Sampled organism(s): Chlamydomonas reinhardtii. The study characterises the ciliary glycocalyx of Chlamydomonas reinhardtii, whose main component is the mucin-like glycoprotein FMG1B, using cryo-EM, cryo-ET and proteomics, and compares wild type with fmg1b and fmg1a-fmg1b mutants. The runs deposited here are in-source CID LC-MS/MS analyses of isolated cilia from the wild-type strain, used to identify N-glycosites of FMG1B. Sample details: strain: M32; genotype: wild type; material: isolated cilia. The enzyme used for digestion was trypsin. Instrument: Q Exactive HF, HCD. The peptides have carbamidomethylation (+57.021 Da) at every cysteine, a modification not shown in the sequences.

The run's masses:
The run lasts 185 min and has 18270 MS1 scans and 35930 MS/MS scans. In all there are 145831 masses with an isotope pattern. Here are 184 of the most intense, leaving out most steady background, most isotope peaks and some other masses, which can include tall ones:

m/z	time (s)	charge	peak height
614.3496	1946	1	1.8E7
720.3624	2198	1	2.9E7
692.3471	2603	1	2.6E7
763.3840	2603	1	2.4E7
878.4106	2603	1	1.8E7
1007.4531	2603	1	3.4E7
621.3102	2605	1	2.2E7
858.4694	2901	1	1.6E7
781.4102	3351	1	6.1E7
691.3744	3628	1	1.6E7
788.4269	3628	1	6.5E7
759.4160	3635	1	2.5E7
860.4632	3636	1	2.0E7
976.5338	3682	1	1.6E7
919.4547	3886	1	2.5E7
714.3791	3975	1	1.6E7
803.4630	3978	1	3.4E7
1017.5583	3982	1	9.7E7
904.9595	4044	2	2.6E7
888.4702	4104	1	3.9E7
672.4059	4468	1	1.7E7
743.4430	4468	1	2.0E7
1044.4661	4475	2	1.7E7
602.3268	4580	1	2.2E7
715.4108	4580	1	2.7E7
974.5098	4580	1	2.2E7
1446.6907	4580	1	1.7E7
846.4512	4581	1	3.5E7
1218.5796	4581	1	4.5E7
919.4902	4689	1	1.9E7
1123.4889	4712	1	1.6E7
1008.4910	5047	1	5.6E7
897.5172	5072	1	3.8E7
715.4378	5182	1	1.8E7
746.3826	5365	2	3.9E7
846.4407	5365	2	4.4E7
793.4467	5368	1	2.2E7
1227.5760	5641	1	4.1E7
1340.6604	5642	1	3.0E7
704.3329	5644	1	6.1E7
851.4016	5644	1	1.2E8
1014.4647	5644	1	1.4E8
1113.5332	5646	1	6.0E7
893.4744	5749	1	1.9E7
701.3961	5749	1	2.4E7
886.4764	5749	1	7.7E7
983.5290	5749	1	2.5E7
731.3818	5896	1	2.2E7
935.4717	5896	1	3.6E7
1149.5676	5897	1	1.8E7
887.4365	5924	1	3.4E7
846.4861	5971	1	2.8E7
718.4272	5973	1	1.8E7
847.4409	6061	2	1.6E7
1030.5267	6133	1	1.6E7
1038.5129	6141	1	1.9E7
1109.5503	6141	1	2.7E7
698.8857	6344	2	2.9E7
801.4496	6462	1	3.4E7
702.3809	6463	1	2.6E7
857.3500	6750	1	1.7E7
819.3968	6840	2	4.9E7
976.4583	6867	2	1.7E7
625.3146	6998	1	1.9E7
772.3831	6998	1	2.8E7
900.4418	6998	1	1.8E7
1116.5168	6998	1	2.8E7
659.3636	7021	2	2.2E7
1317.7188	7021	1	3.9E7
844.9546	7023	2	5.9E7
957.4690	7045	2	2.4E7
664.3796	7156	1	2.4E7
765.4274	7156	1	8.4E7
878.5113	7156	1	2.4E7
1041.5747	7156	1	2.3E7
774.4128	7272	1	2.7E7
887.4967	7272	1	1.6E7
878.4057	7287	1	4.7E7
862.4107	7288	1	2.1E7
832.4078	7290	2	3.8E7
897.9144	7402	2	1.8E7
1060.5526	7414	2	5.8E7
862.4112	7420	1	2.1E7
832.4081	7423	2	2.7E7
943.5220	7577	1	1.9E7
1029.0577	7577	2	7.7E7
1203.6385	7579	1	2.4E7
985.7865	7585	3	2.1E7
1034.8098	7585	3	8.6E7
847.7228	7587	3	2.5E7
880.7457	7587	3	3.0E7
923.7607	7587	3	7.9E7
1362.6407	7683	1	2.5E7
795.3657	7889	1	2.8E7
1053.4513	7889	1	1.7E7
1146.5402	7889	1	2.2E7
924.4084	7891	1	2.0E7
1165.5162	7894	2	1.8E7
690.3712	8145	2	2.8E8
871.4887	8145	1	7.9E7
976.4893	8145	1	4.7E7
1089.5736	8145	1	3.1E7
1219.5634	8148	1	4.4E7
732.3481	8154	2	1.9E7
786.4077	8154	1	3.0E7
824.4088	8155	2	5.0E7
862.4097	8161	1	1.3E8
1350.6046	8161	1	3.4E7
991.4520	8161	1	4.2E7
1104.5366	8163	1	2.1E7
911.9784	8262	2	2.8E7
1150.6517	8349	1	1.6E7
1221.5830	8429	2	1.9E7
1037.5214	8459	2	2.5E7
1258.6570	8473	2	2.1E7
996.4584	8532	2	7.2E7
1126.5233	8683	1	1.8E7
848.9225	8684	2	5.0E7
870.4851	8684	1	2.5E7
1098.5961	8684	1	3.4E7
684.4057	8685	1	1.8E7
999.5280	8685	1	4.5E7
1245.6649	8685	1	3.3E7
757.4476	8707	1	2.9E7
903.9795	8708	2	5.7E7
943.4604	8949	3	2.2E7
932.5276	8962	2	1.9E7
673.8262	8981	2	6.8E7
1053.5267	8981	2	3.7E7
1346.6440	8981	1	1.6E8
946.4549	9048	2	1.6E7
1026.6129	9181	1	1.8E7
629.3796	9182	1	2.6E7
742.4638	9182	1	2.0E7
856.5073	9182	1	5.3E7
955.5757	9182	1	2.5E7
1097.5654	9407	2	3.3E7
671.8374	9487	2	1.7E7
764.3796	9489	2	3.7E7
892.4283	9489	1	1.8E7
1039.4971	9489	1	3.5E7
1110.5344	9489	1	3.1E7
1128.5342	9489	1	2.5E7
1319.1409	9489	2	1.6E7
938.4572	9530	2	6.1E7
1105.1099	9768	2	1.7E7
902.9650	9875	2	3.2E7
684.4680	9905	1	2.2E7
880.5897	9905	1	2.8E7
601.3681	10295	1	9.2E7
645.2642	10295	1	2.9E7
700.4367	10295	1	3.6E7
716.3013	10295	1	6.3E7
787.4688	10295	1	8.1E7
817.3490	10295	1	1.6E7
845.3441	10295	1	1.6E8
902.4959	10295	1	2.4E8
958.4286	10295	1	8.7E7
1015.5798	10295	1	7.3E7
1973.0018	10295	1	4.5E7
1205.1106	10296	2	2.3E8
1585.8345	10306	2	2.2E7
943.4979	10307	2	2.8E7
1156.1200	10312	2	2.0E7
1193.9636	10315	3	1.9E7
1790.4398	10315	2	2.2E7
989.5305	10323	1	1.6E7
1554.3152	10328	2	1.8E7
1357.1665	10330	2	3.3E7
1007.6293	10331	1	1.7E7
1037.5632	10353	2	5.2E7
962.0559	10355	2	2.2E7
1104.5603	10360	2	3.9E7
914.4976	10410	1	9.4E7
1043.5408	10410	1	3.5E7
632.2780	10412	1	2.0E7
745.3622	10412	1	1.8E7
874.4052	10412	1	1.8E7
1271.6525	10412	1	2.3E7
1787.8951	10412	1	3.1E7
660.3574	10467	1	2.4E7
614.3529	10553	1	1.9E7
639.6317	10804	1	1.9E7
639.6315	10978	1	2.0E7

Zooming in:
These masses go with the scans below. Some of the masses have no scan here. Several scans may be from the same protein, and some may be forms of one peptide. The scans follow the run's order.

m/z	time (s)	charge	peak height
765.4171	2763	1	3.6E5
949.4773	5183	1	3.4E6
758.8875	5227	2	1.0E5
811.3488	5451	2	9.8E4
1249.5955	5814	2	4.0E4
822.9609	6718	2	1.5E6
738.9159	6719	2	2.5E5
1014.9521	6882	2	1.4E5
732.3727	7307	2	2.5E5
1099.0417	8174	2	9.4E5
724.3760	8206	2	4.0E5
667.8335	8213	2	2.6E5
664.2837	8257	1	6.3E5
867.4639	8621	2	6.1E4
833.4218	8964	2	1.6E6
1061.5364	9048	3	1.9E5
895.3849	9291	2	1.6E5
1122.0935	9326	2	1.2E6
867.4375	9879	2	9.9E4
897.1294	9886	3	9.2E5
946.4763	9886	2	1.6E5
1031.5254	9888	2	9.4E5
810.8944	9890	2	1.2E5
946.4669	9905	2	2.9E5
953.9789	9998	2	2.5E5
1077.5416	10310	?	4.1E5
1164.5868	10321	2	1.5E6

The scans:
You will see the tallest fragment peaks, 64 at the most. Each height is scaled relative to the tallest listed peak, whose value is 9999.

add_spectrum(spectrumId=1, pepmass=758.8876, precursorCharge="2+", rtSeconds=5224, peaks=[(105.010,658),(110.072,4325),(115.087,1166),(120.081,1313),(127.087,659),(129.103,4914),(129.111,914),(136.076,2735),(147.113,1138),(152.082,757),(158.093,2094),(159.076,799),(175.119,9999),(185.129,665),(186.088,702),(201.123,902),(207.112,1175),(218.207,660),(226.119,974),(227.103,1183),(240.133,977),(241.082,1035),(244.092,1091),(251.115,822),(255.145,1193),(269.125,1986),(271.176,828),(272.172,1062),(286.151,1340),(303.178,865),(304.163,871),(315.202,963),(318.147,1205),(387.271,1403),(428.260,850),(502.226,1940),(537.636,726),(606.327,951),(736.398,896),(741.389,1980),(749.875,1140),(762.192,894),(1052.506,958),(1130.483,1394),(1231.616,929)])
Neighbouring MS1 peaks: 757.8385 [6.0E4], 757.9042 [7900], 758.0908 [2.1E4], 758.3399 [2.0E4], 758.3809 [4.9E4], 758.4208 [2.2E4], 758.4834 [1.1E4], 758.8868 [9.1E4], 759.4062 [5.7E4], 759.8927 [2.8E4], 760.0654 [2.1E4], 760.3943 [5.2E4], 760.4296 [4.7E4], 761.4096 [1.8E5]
Leading candidate: ERTDQLEEEVLR
Est. probability: 90%
Protein: Uncharacterized protein (CHLRE_02g091900v5, A0A2K3E1D8)
Labelled peaks: 158.093 (y1-NH3); 175.119 (y1); 269.125 (b2-NH3); 271.176 (y2-NH3); 286.151 (b2); 387.271 (y3); 502.226 (b4); 749.875 (parent-H2O++); 1231.616 (y10)

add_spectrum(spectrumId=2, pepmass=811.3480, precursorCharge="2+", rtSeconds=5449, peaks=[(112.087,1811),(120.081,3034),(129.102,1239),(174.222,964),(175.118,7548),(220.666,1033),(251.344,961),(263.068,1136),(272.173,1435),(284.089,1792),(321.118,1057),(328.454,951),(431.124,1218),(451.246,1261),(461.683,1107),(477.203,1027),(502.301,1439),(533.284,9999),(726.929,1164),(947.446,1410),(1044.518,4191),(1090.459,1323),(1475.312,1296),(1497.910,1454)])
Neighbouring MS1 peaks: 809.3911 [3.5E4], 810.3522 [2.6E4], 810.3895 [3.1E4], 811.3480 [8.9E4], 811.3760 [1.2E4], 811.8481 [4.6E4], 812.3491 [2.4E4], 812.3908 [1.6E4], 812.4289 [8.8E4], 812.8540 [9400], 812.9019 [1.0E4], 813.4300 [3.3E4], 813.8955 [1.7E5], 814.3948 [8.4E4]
Leading candidate: EGDM(ox)EPGMQEVLDR
Est. probability: 90%
Protein: Uncharacterized protein (CHLRE_02g091900v5, A0A2K3E1D8)
Labelled peaks: 112.087 (imm(R-NH3)); 175.118 (y1); 284.089 (b3-H2O); 431.124 (b4-H2O); 502.301 (y4); 947.446 (y8); 1044.518 (y9)

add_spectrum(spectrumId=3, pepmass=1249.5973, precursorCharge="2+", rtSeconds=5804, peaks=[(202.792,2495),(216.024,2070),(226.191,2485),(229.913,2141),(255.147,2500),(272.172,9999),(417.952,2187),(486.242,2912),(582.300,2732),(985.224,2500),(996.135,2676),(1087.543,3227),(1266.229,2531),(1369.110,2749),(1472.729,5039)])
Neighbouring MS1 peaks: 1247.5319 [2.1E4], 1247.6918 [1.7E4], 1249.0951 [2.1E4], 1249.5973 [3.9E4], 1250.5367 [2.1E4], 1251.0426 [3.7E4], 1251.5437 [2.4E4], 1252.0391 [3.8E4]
Leading candidate: TEWATNAGGHGAGSLSAANLTEEPR at M+1
Est. probability: 55%
Protein: Uncharacterized protein (CHLRE_02g091900v5, A0A2K3E1D8), if the peptide is right
Labelled peaks: 255.147 (y2-NH3); 272.172 (y2); 1087.543 (y10); 1472.729 (y15)

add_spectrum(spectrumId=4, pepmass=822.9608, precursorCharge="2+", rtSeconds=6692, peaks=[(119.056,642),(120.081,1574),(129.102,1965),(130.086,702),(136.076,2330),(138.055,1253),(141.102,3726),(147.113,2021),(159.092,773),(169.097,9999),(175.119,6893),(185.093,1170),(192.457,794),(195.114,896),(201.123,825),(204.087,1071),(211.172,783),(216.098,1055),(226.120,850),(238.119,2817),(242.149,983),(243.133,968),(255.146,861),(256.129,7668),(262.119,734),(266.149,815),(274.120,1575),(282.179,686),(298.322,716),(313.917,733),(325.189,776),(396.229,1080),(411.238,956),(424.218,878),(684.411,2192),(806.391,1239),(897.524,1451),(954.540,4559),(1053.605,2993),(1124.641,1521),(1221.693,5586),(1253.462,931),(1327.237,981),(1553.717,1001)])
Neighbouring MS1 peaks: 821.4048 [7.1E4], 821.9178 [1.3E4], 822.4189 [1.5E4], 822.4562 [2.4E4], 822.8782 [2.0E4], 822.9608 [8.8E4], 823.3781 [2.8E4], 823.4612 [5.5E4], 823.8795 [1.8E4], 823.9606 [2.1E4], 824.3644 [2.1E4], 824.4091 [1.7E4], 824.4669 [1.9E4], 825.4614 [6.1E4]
Leading candidate: PAPASPAVGGGVPALVER
Est. probability: 99%
Protein: Uncharacterized protein (CHLRE_02g091900v5, A0A2K3E1D8)
Labelled peaks: 141.102 (a2); 169.097 (b2); 175.119 (y1); 185.093 (int. SP); 238.119 (int. PAS-H2O); 256.129 (int. PAS); 266.149 (b3); 282.179 (int. PAL); 325.189 (int. PAVG); 424.218 (b5); 954.540 (y10); 1053.605 (y11); 1124.641 (y12); 1221.693 (y13)

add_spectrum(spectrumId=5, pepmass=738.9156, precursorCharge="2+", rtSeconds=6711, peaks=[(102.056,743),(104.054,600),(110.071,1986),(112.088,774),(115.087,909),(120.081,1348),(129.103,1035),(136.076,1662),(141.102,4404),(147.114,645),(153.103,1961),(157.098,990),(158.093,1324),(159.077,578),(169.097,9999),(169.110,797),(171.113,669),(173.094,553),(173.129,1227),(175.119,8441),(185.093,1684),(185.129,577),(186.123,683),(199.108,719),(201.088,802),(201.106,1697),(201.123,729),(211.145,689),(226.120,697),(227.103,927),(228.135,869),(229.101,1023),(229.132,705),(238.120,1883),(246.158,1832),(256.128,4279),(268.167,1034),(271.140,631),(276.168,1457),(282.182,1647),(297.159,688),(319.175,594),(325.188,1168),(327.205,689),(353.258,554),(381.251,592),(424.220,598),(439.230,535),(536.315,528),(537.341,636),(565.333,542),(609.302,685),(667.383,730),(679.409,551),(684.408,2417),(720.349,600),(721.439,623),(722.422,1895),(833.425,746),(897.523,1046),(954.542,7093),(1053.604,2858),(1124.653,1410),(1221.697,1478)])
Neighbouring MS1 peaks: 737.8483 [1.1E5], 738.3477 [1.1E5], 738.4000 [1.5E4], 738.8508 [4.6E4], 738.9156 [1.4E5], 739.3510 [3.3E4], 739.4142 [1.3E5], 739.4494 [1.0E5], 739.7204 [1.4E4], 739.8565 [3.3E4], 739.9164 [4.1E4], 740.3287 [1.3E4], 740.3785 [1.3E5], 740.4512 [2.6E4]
Against scan 4, this peptide measures about 168.09 Da lighter. The two peak together, so the shorter may have broken off the longer in the ion source. Shared peaks include scan 4's b2, y1, y10, y11, y12 and y13. Shifted by that mass: that scan's b5 to 256.128 (b3 here).
Leading candidate: PASPAVGGGVPALVER
Est. probability: 99%
Protein: Uncharacterized protein (CHLRE_02g091900v5, A0A2K3E1D8)
Labelled peaks: 102.056 (imm(E)); 112.088 (imm(R-NH3)); 129.103 (int. VG-CO); 141.102 (a2); 157.098 (int. VG); 158.093 (y1-NH3); 159.077 (int. AS); 169.097 (b2); 171.113 (int. AV); 175.119 (y1); 185.093 (int. SP); 185.129 (int. AL); 228.135 (a3); 238.120 (b3-H2O); 256.128 (b3); 268.167 (int. PAV); 271.140 (int. VGGG); 282.182 (int. PAL); 325.188 (int. PAVG); 381.251 (int. VPAL); 424.220 (b5); 439.230 (int. PAVGGG); 667.383 (y6-NH3); 684.408 (y6); 897.523 (y9); 954.542 (y10); 1053.604 (y11); 1124.653 (y12); 1221.697 (y13)

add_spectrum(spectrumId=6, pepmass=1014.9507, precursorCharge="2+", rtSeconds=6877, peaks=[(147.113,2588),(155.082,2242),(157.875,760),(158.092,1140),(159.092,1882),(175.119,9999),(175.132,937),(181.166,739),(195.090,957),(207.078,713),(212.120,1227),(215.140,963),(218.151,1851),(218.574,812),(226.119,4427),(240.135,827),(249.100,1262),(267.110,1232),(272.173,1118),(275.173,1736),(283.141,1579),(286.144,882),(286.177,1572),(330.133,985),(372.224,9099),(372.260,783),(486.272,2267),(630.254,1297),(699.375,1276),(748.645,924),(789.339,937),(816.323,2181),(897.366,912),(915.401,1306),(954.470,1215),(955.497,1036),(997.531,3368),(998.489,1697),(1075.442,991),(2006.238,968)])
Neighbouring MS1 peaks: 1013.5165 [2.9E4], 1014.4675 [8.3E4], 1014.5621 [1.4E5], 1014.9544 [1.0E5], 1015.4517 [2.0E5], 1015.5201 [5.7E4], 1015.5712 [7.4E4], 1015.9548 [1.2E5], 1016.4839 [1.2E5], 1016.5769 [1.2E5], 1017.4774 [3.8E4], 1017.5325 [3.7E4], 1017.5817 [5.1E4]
Leading candidate: FTDEHGEVCPANWNPGAK
Est. probability: 99%
Protein: Peroxiredoxin (CHLRE_02g114600v5, A8I2V3)
Labelled peaks: 147.113 (y1); 159.092 (imm(W)); 218.151 (y2); 226.119 (int. PGA); 275.173 (y3); 283.141 (int. PAN); 372.224 (y4); 486.272 (y5); 630.254 (b5); 816.323 (b7); 897.366 (b8-H2O); 915.401 (b8); 954.470 (y9)

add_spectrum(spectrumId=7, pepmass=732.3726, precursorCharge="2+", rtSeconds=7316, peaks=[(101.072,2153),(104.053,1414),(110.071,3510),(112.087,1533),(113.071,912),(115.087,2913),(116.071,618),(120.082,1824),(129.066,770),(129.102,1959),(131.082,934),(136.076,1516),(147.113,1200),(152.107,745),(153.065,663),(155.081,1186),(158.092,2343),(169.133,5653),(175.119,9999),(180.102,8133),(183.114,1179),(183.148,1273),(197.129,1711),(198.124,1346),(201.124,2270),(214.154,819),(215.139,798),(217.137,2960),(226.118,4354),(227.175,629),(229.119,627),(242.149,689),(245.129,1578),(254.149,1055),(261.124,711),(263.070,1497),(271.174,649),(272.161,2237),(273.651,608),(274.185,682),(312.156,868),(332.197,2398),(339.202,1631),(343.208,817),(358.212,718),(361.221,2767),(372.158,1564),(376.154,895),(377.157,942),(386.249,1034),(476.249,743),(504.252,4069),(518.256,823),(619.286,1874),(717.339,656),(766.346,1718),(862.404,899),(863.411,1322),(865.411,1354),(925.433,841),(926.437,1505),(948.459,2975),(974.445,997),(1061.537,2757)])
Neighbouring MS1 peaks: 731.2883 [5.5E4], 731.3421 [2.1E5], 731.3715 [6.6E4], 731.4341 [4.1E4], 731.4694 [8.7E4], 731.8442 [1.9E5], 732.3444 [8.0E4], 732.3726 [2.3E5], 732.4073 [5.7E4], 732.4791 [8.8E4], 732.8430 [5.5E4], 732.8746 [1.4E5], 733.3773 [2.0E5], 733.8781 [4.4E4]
Leading candidate: LPQLM(ox)VFDASGNR
Est. probability: 99%
Protein: Dynein regulatory complex subunit 7 (DRC7, A8JAM0)
Labelled peaks: 101.072 (imm(Q)); 104.053 (imm(M)); 112.087 (imm(R-NH3)); 120.082 (imm(F)); 158.092 (y1-NH3); 175.119 (y1); 183.148 (a2); 339.202 (b3); 504.252 (y5); 766.346 (y7); 865.411 (y8); 948.459 (y9-CH4SO); 1061.537 (y10-CH4SO)

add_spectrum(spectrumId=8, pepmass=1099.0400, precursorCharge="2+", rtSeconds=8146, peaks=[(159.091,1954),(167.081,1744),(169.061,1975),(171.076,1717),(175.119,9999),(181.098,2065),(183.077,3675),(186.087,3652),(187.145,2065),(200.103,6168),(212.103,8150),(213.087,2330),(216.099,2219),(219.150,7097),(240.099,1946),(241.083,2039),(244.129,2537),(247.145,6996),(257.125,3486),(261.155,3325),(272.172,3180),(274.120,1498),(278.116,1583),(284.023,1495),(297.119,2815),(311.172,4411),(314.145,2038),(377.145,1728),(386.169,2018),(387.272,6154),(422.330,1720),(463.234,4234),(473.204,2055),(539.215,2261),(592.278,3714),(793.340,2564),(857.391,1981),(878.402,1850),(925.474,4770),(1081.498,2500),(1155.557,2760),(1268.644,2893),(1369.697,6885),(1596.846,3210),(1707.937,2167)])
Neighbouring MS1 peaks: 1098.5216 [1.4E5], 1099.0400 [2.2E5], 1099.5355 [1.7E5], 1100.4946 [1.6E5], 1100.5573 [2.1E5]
Leading candidate: TNQEQNITLETPYYDIVR
Est. probability: 99%
Protein: Dynein regulatory complex subunit 7 (DRC7, A8JAM0)
Labelled peaks: 175.119 (y1); 216.099 (b2); 386.169 (int. QEQ); 387.272 (y3); 473.204 (b4); 539.215 (int. PYYD); 925.474 (y7); 1155.557 (y9); 1268.644 (y10); 1369.697 (y11); 1596.846 (y13)

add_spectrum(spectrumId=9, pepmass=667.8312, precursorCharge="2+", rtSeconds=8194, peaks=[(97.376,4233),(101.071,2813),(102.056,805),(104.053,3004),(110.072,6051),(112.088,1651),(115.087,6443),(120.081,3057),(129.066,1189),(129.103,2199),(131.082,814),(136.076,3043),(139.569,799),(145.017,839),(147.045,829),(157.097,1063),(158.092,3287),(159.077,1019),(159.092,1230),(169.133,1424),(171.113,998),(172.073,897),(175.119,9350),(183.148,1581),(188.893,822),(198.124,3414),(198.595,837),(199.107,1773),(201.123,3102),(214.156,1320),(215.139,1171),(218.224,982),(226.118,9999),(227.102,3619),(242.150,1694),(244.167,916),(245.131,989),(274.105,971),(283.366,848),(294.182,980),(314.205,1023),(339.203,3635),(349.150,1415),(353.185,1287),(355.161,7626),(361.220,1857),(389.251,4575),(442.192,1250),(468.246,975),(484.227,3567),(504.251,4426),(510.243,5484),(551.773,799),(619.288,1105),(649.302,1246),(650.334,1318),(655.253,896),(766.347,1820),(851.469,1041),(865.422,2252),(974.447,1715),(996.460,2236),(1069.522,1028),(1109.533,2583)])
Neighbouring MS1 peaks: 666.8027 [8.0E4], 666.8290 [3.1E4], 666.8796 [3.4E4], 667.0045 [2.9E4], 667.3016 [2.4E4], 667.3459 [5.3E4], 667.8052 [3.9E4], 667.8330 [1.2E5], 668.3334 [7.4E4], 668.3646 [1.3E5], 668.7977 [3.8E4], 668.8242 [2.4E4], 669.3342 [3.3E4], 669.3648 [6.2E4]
Compared with scan 7, the neutral mass is about 129.08 Da lighter. Shared peaks include that scan's y1, y5, y7 and y8.
Leading candidate: PQLMVFDASGNR
Est. probability: 99%
Protein: Dynein regulatory complex subunit 7 (DRC7, A8JAM0)
Labelled peaks: 101.071 (imm(Q)); 104.053 (imm(M)); 112.088 (imm(R-NH3)); 120.081 (imm(F)); 158.092 (y1-NH3); 175.119 (y1); 198.124 (a2); 226.118 (b2); 274.105 (int. DAS); 339.203 (b3); 504.251 (y5); 766.347 (y7); 865.422 (y8); 996.460 (y9); 1109.533 (y10)

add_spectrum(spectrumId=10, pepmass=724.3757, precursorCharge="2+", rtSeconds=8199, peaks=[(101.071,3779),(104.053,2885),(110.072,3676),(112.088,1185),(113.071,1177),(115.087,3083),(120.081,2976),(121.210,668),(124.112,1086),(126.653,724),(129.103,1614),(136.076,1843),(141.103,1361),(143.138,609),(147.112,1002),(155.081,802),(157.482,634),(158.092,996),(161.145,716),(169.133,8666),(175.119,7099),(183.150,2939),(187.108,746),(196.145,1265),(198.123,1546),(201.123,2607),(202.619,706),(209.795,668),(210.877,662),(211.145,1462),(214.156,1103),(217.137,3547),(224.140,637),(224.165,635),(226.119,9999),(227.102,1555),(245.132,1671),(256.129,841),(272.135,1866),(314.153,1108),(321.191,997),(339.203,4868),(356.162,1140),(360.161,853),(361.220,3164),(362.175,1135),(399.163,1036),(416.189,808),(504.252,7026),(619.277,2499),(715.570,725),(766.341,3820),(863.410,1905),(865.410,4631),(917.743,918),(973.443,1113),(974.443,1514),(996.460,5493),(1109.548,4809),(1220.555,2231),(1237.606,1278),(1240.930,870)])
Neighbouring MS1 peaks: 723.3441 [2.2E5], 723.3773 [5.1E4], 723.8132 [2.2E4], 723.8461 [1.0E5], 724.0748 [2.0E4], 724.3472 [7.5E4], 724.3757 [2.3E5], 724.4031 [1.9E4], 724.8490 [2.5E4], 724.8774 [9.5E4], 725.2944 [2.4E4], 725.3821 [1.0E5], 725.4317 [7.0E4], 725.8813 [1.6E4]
Relative to scan 7, this peptide measures about 15.99 Da lighter. The peaks in common include scan 7's b3, y1, y5, y7 and y8.
Leading candidate: LPQLMVFDASGNR
Est. probability: 99%
Protein: Dynein regulatory complex subunit 7 (DRC7, A8JAM0)
Labelled peaks: 101.071 (imm(Q)); 104.053 (imm(M)); 112.088 (imm(R-NH3)); 120.081 (imm(F)); 158.092 (y1-NH3); 175.119 (y1); 183.150 (a2); 198.123 (int. PQ-CO); 211.145 (b2); 217.137 (int. LM-CO); 226.119 (int. PQ); 245.132 (int. LM); 272.135 (y2-NH3); 321.191 (b3-H2O); 339.203 (b3); 416.189 (y4-NH3); 504.252 (y5); 619.277 (y6); 766.341 (y7); 865.410 (y8); 996.460 (y9); 1109.548 (y10); 1220.555 (y11-NH3); 1237.606 (y11)

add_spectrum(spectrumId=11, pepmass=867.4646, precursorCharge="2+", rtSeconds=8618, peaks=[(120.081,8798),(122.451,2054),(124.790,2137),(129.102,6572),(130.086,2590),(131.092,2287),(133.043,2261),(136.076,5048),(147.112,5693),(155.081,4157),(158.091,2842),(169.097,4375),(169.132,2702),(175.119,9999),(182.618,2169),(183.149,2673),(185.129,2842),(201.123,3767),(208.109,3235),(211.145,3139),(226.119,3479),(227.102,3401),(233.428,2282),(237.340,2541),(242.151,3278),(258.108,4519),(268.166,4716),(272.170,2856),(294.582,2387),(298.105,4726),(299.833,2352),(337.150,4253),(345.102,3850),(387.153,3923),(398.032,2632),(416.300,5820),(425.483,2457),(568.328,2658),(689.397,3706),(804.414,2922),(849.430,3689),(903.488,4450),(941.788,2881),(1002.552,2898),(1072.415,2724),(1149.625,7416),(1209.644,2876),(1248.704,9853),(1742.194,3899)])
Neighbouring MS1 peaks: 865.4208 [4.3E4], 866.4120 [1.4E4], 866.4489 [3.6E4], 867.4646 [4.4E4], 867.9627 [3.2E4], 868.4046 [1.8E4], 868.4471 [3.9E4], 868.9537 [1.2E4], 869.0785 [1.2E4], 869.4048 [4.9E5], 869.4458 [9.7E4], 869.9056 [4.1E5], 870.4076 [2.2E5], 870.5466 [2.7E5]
Leading candidate: EADAVVFVVDSADKLR
Est. probability: 99%
Protein: ADP-ribosylation factor-like protein 6 (CHLRE_16g664500v5, A8JF99)
Labelled peaks: 120.081 (imm(F)); 158.091 (y1-NH3); 175.119 (y1); 258.108 (int. ADA); 298.105 (b3-H2O); 387.153 (b4); 416.300 (y3); 689.397 (y6); 804.414 (y7); 903.488 (y8); 1002.552 (y9); 1149.625 (y10); 1248.704 (y11)

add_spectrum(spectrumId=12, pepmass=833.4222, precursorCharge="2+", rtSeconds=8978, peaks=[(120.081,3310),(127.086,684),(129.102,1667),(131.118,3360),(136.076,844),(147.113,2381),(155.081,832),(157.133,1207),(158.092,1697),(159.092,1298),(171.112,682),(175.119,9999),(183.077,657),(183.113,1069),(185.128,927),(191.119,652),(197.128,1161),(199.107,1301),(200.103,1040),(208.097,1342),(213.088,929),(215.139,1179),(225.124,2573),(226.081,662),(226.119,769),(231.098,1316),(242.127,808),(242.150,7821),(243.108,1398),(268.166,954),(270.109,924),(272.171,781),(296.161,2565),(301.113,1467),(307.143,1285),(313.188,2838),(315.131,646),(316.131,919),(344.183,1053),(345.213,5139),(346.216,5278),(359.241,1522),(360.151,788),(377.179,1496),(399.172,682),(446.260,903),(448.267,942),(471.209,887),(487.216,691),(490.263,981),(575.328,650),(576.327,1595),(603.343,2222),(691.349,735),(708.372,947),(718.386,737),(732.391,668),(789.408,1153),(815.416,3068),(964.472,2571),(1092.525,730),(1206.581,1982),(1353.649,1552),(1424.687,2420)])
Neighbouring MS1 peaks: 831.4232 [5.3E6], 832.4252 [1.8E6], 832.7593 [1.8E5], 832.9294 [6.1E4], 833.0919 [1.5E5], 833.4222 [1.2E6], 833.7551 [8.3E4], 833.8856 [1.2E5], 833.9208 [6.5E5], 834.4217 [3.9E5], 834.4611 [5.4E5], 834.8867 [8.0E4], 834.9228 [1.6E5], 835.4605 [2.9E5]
Leading candidate: LQAFNQMTELLSDR
Est. probability: 99%
Protein: Uncharacterized protein (CHLRE_02g091900v5, A0A2K3E1D8)
Labelled peaks: 120.081 (imm(F)); 158.092 (y1-NH3); 175.119 (y1); 200.103 (int. QA); 213.088 (int. TE-H2O); 225.124 (b2-NH3); 231.098 (int. TE); 242.150 (b2); 243.108 (int. NQ); 296.161 (b3-NH3); 313.188 (b3); 344.183 (int. TEL); 360.151 (y3-NH3); 377.179 (y3); 490.263 (y4); 603.343 (y5); 732.391 (y6); 964.472 (y8); 1092.525 (y9); 1206.581 (y10); 1353.649 (y11); 1424.687 (y12)

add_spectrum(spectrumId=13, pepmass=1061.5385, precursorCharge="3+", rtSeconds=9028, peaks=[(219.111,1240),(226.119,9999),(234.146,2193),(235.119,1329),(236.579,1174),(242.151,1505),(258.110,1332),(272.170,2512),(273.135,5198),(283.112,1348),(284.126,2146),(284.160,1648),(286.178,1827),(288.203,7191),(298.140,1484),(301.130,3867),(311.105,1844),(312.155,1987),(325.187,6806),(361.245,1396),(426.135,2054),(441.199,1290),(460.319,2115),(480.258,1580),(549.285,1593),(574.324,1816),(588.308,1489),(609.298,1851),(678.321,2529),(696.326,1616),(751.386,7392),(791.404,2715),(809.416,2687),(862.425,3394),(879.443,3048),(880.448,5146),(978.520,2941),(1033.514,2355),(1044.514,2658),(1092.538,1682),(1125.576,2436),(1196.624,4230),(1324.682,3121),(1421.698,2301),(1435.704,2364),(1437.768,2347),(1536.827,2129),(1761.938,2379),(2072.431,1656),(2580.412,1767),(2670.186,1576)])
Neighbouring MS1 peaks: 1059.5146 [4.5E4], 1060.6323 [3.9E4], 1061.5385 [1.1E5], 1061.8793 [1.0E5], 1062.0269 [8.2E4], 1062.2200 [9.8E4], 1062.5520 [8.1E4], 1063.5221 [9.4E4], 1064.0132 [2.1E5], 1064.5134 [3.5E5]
Leading candidate: IEAGHTSIAPDVETPQVLQAFVQPHNDLR
Est. probability: 90%
Protein: Uncharacterized protein (CHLRE_02g091900v5, A0A2K3E1D8)
Labelled peaks: 219.111 (int. AF); 226.119 (int. PQ); 235.119 (int. PH); 242.151 (int. LQ); 258.110 (int. EAG); 284.126 (int. APD); 286.178 (a3); 288.203 (y2); 312.155 (int. PDV); 325.187 (int. PQV); 441.199 (int. PDVE); 480.258 (b10-H2O++); 609.298 (b6); 678.321 (b7-H2O); 696.326 (b7); 751.386 (y6); 791.404 (b8-H2O); 809.416 (b8); 862.425 (b9-H2O); 879.443 (y7); 880.448 (b9); 978.520 (y8); 1092.538 (b11); 1125.576 (y9); 1196.624 (y10); 1324.682 (y11); 1421.698 (b14); 1437.768 (y12); 1536.827 (y13); 1761.938 (y15)

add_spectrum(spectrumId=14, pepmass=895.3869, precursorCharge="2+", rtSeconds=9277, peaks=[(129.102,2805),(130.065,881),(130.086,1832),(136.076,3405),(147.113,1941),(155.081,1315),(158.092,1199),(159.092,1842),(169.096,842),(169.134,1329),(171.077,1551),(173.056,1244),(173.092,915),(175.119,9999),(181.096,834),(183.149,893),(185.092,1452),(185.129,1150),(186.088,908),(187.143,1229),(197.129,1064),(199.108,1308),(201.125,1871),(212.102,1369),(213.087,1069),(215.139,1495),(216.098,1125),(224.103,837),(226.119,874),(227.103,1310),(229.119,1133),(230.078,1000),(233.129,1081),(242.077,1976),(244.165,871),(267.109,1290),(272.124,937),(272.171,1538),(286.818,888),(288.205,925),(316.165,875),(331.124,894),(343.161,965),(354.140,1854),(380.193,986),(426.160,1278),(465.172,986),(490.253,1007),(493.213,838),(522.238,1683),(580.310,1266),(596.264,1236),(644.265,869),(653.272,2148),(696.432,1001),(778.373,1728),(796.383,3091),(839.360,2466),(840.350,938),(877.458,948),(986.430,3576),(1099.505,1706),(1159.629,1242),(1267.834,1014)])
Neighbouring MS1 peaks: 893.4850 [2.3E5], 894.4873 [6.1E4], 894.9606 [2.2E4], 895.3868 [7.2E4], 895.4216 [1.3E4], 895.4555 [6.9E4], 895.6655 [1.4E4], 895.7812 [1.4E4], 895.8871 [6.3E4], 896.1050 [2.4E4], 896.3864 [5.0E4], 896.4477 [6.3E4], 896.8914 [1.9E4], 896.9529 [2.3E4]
Leading candidate: DGSTTNDLFWMTMDR
Est. probability: 99%
Protein: Dynein regulatory complex subunit 7 (DRC7, A8JAM0)
Labelled peaks: 158.092 (y1-NH3); 159.092 (imm(W)); 173.056 (b2); 175.119 (y1); 242.077 (b3-H2O); 331.124 (int. TND); 343.161 (int. NDL); 522.238 (y4); 653.272 (y5); 839.360 (y6); 986.430 (y7); 1099.505 (y8)

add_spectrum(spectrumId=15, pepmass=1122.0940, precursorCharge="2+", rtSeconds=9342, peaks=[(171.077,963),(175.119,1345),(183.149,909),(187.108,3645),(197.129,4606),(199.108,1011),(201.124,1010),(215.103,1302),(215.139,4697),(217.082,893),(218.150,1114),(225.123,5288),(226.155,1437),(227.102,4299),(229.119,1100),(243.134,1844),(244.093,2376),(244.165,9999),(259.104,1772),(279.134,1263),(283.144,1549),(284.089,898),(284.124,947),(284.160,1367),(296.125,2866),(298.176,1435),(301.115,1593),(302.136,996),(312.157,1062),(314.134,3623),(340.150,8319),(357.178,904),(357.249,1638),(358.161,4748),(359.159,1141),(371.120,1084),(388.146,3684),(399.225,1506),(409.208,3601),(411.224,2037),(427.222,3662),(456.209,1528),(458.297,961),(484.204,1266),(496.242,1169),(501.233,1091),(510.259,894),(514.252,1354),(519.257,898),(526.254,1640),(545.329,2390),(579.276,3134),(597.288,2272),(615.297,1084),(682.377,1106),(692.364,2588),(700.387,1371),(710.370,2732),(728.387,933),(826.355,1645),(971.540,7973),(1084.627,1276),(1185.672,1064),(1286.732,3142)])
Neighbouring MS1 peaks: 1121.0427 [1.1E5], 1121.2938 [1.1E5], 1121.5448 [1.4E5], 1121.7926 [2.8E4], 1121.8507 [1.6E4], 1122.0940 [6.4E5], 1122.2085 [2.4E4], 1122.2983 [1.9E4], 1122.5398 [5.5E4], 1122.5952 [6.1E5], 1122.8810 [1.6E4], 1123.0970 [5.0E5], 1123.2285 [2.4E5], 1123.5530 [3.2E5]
Leading candidate: ELDVSGNEITTLPESLSTLPK
Est. probability: 99%
Protein: Dynein regulatory complex subunit 7 (DRC7, A8JAM0)
Labelled peaks: 215.139 (a2); 225.123 (b2-H2O); 226.155 (y2-H2O); 243.134 (b2); 244.165 (y2); 259.104 (int. SGN); 284.124 (int. DVS-H2O); 296.125 (int. PES-H2O); 301.115 (int. GNE); 302.136 (int. DVS); 314.134 (int. PES); 340.150 (b3-H2O); 357.178 (int. NEI); 357.249 (y3); 358.161 (b3); 359.159 (int. DVSG); 388.146 (int. SGNE); 399.225 (int. STLP); 427.222 (int. LPES); 458.297 (y4); 514.252 (int. PESLS); 526.254 (b5-H2O); 545.329 (y5); 615.297 (int. PESLST); 826.355 (b8-H2O); 971.540 (y9); 1084.627 (y10); 1185.672 (y11)

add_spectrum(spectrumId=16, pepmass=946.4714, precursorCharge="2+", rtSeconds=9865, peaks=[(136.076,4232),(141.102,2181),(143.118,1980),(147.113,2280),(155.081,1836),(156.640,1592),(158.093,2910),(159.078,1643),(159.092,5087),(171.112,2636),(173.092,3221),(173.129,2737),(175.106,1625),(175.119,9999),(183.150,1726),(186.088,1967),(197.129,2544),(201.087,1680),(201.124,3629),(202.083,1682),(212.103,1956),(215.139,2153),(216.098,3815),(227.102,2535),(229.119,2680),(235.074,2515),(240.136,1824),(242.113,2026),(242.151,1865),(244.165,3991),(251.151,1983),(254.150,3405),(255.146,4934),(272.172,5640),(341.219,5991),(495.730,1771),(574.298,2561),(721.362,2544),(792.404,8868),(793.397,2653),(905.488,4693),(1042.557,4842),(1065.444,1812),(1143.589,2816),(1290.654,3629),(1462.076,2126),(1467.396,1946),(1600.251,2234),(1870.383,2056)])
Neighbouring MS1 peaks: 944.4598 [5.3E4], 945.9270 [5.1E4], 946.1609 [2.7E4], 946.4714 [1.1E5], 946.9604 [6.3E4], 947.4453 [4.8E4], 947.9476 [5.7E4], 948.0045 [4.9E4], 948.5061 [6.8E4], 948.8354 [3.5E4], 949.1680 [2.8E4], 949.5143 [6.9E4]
Leading candidate: ASIDSQFTHLAFSNTPR
Est. probability: 99%
Protein: Peroxiredoxin (CHLRE_02g114600v5, A8I2V3)
Labelled peaks: 158.093 (y1-NH3); 159.078 (b2); 173.129 (int. SI-CO); 175.119 (y1); 201.124 (int. SI); 202.083 (int. SN); 216.098 (int. SQ); 229.119 (int. ID); 244.165 (a3); 251.151 (int. HL); 254.150 (b3-H2O); 255.146 (y2-NH3); 272.172 (y2); 574.298 (y5); 721.362 (y6); 792.404 (y7); 905.488 (y8); 1042.557 (y9); 1143.589 (y10); 1290.654 (y11)

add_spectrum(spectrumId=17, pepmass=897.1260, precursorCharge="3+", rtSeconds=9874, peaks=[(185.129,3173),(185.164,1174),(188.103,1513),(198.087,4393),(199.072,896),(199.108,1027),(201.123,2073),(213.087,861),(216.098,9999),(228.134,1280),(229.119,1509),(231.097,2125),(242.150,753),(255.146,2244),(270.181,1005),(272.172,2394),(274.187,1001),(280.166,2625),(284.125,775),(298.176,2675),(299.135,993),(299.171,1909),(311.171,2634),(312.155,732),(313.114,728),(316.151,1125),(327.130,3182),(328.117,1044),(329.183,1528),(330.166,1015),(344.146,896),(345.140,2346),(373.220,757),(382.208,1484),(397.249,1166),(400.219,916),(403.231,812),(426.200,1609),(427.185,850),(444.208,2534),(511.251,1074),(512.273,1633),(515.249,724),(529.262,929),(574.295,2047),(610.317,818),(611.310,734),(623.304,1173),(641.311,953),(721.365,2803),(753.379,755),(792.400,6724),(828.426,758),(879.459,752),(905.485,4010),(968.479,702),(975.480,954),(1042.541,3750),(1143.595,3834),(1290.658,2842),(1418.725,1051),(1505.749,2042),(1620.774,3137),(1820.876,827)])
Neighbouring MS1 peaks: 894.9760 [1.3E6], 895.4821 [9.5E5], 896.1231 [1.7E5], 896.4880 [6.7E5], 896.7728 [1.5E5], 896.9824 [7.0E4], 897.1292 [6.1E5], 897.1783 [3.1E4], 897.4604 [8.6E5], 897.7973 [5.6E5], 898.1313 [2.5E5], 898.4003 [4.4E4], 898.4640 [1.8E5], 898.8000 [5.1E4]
Relative to scan 16, the neutral mass is about 797.43 Da heavier. Recurring here: scan 16's y2, y5, y6, y7, y8, y9, y10 and y11.
Leading candidate: AINTEVIGASIDSQFTHLAFSNTPR
Est. probability: 99%
Protein: Peroxiredoxin (CHLRE_02g114600v5, A8I2V3)
Labelled peaks: 185.129 (b2); 188.103 (int. NT-CO); 198.087 (int. NT-H2O); 199.108 (int. TP); 201.123 (int. SI); 213.087 (int. TE-H2O); 216.098 (int. NT); 228.134 (int. IN); 229.119 (int. EV); 231.097 (int. TE); 242.150 (int. IGA); 255.146 (y2-NH3); 270.181 (int. VIG); 272.172 (y2); 299.171 (b3); 311.171 (int. INT-H2O); 312.155 (int. TEV-H2O); 316.151 (int. SID); 327.130 (int. NTE-H2O); 329.183 (int. INT); 330.166 (int. TEV); 345.140 (int. NTE); 373.220 (y3); 382.208 (b4-H2O); 400.219 (b4); 444.208 (int. NTEV); 511.251 (b5-H2O); 529.262 (b5); 574.295 (y5); 610.317 (b6-H2O); 611.310 (b6-NH3); 721.365 (y6); 753.379 (y13++); 792.400 (y7); 905.485 (y8); 1042.541 (y9); 1143.595 (y10); 1290.658 (y11); 1418.725 (y12); 1505.749 (y13); 1620.774 (y14)

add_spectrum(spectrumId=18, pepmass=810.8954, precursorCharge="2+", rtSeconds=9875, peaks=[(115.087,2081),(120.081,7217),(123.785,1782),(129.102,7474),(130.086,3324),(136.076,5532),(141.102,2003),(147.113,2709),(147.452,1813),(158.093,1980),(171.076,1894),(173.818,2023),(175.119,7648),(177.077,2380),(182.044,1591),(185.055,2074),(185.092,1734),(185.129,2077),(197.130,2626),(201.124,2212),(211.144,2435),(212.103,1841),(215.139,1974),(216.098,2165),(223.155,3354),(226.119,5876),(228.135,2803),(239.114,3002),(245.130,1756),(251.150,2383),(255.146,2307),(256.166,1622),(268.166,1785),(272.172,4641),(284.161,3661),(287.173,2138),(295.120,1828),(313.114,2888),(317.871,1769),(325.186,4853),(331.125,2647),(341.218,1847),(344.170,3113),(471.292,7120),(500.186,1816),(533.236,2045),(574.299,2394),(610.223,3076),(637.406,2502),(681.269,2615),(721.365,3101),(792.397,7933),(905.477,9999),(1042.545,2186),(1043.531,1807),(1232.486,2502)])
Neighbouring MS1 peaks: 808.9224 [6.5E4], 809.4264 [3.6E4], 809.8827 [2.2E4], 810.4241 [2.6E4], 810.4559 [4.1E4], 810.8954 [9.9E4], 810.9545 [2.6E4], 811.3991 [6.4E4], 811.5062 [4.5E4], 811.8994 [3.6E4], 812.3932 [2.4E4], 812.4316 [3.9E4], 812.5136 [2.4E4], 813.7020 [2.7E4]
Relative to scan 16, this peptide measures about 271.15 Da lighter. Recurring here: that scan's y1, y2, y5, y6, y7, y8 and y9.
Leading candidate: DSQFTHLAFSNTPR
Est. probability: 99%
Protein: Peroxiredoxin (CHLRE_02g114600v5, A8I2V3)
Labelled peaks: 120.081 (imm(F)); 158.093 (y1-NH3); 175.119 (y1); 185.055 (b2-H2O); 255.146 (y2-NH3); 272.172 (y2); 313.114 (b3-H2O); 331.125 (b3); 574.299 (y5); 721.365 (y6); 792.397 (y7); 905.477 (y8); 1042.545 (y9)

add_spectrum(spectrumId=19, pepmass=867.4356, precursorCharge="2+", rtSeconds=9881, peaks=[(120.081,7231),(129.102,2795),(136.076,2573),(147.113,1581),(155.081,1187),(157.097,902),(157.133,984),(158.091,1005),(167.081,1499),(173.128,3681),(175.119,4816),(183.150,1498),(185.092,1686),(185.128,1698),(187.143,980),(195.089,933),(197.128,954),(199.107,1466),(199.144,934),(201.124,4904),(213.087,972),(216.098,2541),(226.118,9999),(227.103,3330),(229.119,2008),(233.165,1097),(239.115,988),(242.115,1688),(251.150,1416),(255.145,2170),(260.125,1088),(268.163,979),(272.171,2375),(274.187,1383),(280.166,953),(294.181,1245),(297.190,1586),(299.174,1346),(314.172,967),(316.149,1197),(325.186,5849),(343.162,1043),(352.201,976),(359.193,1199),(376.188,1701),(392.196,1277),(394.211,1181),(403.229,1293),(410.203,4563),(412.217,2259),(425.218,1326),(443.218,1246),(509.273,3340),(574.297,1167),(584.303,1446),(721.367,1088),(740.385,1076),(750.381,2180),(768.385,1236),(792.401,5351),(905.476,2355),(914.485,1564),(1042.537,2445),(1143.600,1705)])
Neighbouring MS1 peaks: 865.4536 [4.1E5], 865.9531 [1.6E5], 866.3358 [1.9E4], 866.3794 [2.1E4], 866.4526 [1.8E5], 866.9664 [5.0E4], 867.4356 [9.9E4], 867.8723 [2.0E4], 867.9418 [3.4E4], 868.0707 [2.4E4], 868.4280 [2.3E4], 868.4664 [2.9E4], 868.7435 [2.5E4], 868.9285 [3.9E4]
Relative to scan 18, the neutral mass is about 113.08 Da heavier. Shared peaks include that scan's y1, y2, y5, y6, y7, y8 and y9.
Leading candidate: IDSQFTHLAFSNTPR
Est. probability: 99%
Protein: Peroxiredoxin (CHLRE_02g114600v5, A8I2V3)
Labelled peaks: 120.081 (imm(F)); 158.091 (y1-NH3); 175.119 (y1); 201.124 (a2); 229.119 (b2); 255.145 (y2-NH3); 272.171 (y2); 316.149 (b3); 352.201 (int. THL); 574.297 (y5); 721.367 (y6); 792.401 (y7); 905.476 (y8); 1042.537 (y9); 1143.600 (y10)

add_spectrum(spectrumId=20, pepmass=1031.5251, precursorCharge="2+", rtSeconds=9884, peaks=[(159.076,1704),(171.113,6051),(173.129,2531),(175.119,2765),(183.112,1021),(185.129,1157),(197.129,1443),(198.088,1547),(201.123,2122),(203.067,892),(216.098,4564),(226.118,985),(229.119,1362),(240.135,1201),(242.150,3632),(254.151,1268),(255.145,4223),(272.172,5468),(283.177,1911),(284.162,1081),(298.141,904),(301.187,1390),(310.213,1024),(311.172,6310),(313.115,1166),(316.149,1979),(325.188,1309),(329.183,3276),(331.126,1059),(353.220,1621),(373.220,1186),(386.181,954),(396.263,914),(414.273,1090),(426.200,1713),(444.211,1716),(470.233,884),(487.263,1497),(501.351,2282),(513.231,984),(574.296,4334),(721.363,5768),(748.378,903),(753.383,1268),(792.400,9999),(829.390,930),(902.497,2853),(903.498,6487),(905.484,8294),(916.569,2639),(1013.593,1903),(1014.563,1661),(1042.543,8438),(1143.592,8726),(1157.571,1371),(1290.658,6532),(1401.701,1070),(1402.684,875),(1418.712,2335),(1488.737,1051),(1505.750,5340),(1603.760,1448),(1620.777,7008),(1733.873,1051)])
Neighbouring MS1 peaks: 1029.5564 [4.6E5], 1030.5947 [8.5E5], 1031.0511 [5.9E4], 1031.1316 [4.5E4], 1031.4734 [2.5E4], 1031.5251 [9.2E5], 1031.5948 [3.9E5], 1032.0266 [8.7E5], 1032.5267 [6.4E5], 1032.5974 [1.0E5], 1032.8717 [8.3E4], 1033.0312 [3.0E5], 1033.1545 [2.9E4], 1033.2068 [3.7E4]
Against scan 16, this peptide measures about 170.11 Da heavier. Shared peaks include that scan's y2, y5, y6, y7, y8, y9, y10 and y11. Shifted by that mass: scan 16's b2 to 329.183 (b4 here).
Leading candidate: IGASIDSQFTHLAFSNTPR
Est. probability: 99%
Protein: Peroxiredoxin (CHLRE_02g114600v5, A8I2V3)
Labelled peaks: 159.076 (int. AS); 171.113 (b2); 173.129 (int. SI-CO); 175.119 (y1); 183.112 (int. SI-H2O); 185.129 (int. LA); 198.088 (int. SQ-H2O); 201.123 (int. SI); 203.067 (int. DS); 216.098 (int. SQ); 229.119 (int. ID); 242.150 (b3); 255.145 (y2-NH3); 272.172 (y2); 298.141 (int. SID-H2O); 301.187 (a4); 311.172 (b4-H2O); 313.115 (int. DSQ-H2O); 316.149 (int. SID); 329.183 (b4); 331.126 (int. DSQ); 373.220 (y3); 386.181 (int. FTH); 444.211 (int. IDSQ); 470.233 (y4-NH3); 487.263 (y4); 574.296 (y5); 721.363 (y6); 753.383 (y13++); 792.400 (y7); 905.484 (y8); 1042.543 (y9); 1143.592 (y10); 1290.658 (y11); 1401.701 (y12-NH3); 1418.712 (y12); 1488.737 (b14); 1505.750 (y13); 1603.760 (y14-NH3); 1620.777 (y14); 1733.873 (y15)

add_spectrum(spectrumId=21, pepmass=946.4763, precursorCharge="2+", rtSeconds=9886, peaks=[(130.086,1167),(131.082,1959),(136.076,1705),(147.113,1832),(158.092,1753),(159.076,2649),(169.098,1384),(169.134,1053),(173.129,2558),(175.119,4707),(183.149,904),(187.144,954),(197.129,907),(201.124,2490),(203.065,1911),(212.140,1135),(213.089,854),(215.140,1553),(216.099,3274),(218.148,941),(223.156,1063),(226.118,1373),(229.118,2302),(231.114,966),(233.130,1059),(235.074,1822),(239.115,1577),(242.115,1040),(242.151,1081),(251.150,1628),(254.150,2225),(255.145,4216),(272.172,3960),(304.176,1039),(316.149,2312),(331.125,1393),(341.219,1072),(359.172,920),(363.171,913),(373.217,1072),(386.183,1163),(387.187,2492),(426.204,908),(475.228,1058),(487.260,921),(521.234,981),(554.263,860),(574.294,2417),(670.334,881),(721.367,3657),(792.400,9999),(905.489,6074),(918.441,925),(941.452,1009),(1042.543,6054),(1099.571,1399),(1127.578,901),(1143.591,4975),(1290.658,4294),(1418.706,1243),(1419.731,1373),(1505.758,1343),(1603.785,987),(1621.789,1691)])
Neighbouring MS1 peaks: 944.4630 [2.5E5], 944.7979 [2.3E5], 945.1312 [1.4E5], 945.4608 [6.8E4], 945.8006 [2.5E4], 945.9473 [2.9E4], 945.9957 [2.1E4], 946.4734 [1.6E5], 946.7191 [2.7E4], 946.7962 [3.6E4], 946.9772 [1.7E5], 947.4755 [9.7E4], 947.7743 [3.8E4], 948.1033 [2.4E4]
The same precursor as scan 16 and at about the same time. Recurring here: that scan's y2, y5, y6, y7, y8, y9, y10 and y11.
Leading candidate: ASIDSQFTHLAFSNTPR
Est. probability: 99%
Protein: Peroxiredoxin (CHLRE_02g114600v5, A8I2V3)
Labelled peaks: 131.082 (a2); 158.092 (y1-NH3); 159.076 (b2); 173.129 (int. SI-CO); 175.119 (y1); 201.124 (int. SI); 203.065 (int. DS); 216.099 (int. SQ); 223.156 (int. HL-CO); 229.118 (int. ID); 239.115 (int. TH); 251.150 (int. HL); 254.150 (b3-H2O); 255.145 (y2-NH3); 272.172 (y2); 316.149 (int. SID); 331.125 (int. DSQ); 373.217 (y3); 386.183 (int. FTH); 387.187 (b4); 487.260 (y4); 574.294 (y5); 721.367 (y6); 792.400 (y7); 905.489 (y8); 1042.543 (y9); 1143.591 (y10); 1290.658 (y11); 1418.706 (y12); 1505.758 (y13)

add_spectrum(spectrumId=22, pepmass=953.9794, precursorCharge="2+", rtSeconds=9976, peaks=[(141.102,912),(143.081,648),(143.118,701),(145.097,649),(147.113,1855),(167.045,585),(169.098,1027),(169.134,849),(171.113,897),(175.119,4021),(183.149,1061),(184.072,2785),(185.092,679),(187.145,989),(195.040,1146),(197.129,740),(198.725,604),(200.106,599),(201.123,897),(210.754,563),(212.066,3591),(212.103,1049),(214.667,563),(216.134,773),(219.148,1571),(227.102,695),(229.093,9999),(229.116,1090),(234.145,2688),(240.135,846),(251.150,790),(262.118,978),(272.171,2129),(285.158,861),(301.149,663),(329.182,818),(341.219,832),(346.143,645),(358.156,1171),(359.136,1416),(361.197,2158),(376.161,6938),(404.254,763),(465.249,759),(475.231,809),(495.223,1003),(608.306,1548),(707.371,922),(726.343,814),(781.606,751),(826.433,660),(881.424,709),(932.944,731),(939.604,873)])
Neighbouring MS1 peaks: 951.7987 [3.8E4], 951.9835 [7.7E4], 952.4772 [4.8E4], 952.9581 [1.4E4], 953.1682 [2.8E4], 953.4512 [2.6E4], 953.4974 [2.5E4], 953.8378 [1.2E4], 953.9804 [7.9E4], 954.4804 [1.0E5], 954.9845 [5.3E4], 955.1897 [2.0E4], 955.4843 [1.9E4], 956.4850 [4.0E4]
Leading candidate: NNFVLEDLHVMDFVSK
Est. probability: 85%
Protein: Dynein regulatory complex subunit 7 (DRC7, A8JAM0)
Labelled peaks: 147.113 (y1); 212.066 (b2-NH3); 216.134 (y2-H2O); 229.093 (b2); 234.145 (y2); 251.150 (int. LH); 262.118 (int. NF); 346.143 (int. VMD); 358.156 (b3-H2O); 359.136 (b3-NH3); 376.161 (b3); 465.249 (int. DLHV); 475.231 (b4); 495.223 (int. EDLH); 726.343 (y6)

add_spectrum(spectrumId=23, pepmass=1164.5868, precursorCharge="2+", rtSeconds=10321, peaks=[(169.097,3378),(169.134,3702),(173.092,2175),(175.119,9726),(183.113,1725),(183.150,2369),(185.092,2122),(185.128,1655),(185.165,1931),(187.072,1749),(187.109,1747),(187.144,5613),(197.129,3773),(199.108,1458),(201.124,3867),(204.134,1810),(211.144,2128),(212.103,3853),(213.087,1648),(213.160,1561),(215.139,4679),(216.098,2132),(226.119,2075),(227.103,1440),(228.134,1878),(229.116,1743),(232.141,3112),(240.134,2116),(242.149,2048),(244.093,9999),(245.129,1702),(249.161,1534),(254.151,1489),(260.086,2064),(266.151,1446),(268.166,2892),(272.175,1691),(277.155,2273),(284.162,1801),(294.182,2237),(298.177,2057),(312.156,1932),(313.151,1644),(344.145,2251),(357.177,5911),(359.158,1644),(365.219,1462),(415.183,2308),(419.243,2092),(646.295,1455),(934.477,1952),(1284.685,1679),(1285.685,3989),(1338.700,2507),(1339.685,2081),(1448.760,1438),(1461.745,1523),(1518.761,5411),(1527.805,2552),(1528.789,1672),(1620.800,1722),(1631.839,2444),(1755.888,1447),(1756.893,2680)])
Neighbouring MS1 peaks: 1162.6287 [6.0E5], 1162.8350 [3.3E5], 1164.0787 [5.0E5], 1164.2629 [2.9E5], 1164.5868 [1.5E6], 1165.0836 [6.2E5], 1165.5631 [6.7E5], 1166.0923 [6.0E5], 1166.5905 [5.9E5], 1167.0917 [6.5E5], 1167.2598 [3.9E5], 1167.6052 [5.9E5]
Leading candidate: unknown

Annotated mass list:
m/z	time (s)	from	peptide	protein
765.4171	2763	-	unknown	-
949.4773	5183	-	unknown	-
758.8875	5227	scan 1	ERTDQLEEEVLR	Uncharacterized protein (A0A2K3E1D8)
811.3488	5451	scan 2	EGDM(ox)EPGMQEVLDR	Uncharacterized protein (A0A2K3E1D8)
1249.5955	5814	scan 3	TEWATNAGGHGAGSLSAANLTEEPR at M+1 (uncertain)	Uncharacterized protein (A0A2K3E1D8), if the peptide is right
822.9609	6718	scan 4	PAPASPAVGGGVPALVER	Uncharacterized protein (A0A2K3E1D8)
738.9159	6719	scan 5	PASPAVGGGVPALVER	Uncharacterized protein (A0A2K3E1D8)
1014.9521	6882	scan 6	FTDEHGEVCPANWNPGAK	Peroxiredoxin (A8I2V3)
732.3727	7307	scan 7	LPQLM(ox)VFDASGNR	DRC7
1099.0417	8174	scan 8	TNQEQNITLETPYYDIVR	DRC7
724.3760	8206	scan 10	LPQLMVFDASGNR	DRC7
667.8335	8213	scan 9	PQLMVFDASGNR	DRC7
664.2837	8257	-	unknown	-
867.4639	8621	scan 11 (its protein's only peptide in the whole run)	EADAVVFVVDSADKLR	ADP-ribosylation factor-like protein 6 (A8JF99) (rests on one peptide)
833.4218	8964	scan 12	LQAFNQMTELLSDR	Uncharacterized protein (A0A2K3E1D8)
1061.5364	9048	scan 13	IEAGHTSIAPDVETPQVLQAFVQPHNDLR	Uncharacterized protein (A0A2K3E1D8)
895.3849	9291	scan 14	DGSTTNDLFWMTMDR	DRC7
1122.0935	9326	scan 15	ELDVSGNEITTLPESLSTLPK	DRC7
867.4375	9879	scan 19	IDSQFTHLAFSNTPR	Peroxiredoxin (A8I2V3)
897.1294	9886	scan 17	AINTEVIGASIDSQFTHLAFSNTPR	Peroxiredoxin (A8I2V3)
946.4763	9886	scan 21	ASIDSQFTHLAFSNTPR	Peroxiredoxin (A8I2V3)
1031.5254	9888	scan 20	IGASIDSQFTHLAFSNTPR	Peroxiredoxin (A8I2V3)
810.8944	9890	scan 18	DSQFTHLAFSNTPR	Peroxiredoxin (A8I2V3)
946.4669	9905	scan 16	ASIDSQFTHLAFSNTPR	Peroxiredoxin (A8I2V3)
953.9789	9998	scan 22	NNFVLEDLHVMDFVSK	DRC7
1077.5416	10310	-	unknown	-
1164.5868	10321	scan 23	unknown	-

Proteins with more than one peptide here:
- Scans 1, 2, 4, 5, 12 and 13: 6 peptides of Uncharacterized protein (CHLRE_02g091900v5, A0A2K3E1D8). These scans cover residues 99-141, 574-591, 795-806 and 841-854 of its 1109 residues. Scan 3 may belong here too.
- Scans 6, 16, 17, 18, 19, 20 and 21: 6 peptides of Peroxiredoxin (CHLRE_02g114600v5, A8I2V3). These scans cover residues 64-88 and 164-181 of its 198 residues.
- Scans 7, 8, 9, 10, 14, 15 and 22: 6 peptides of Dynein regulatory complex subunit 7 (DRC7, A8JAM0). These scans cover residues 97-109, 125-145, 320-334, 473-488 and 1034-1051 of its 1159 residues.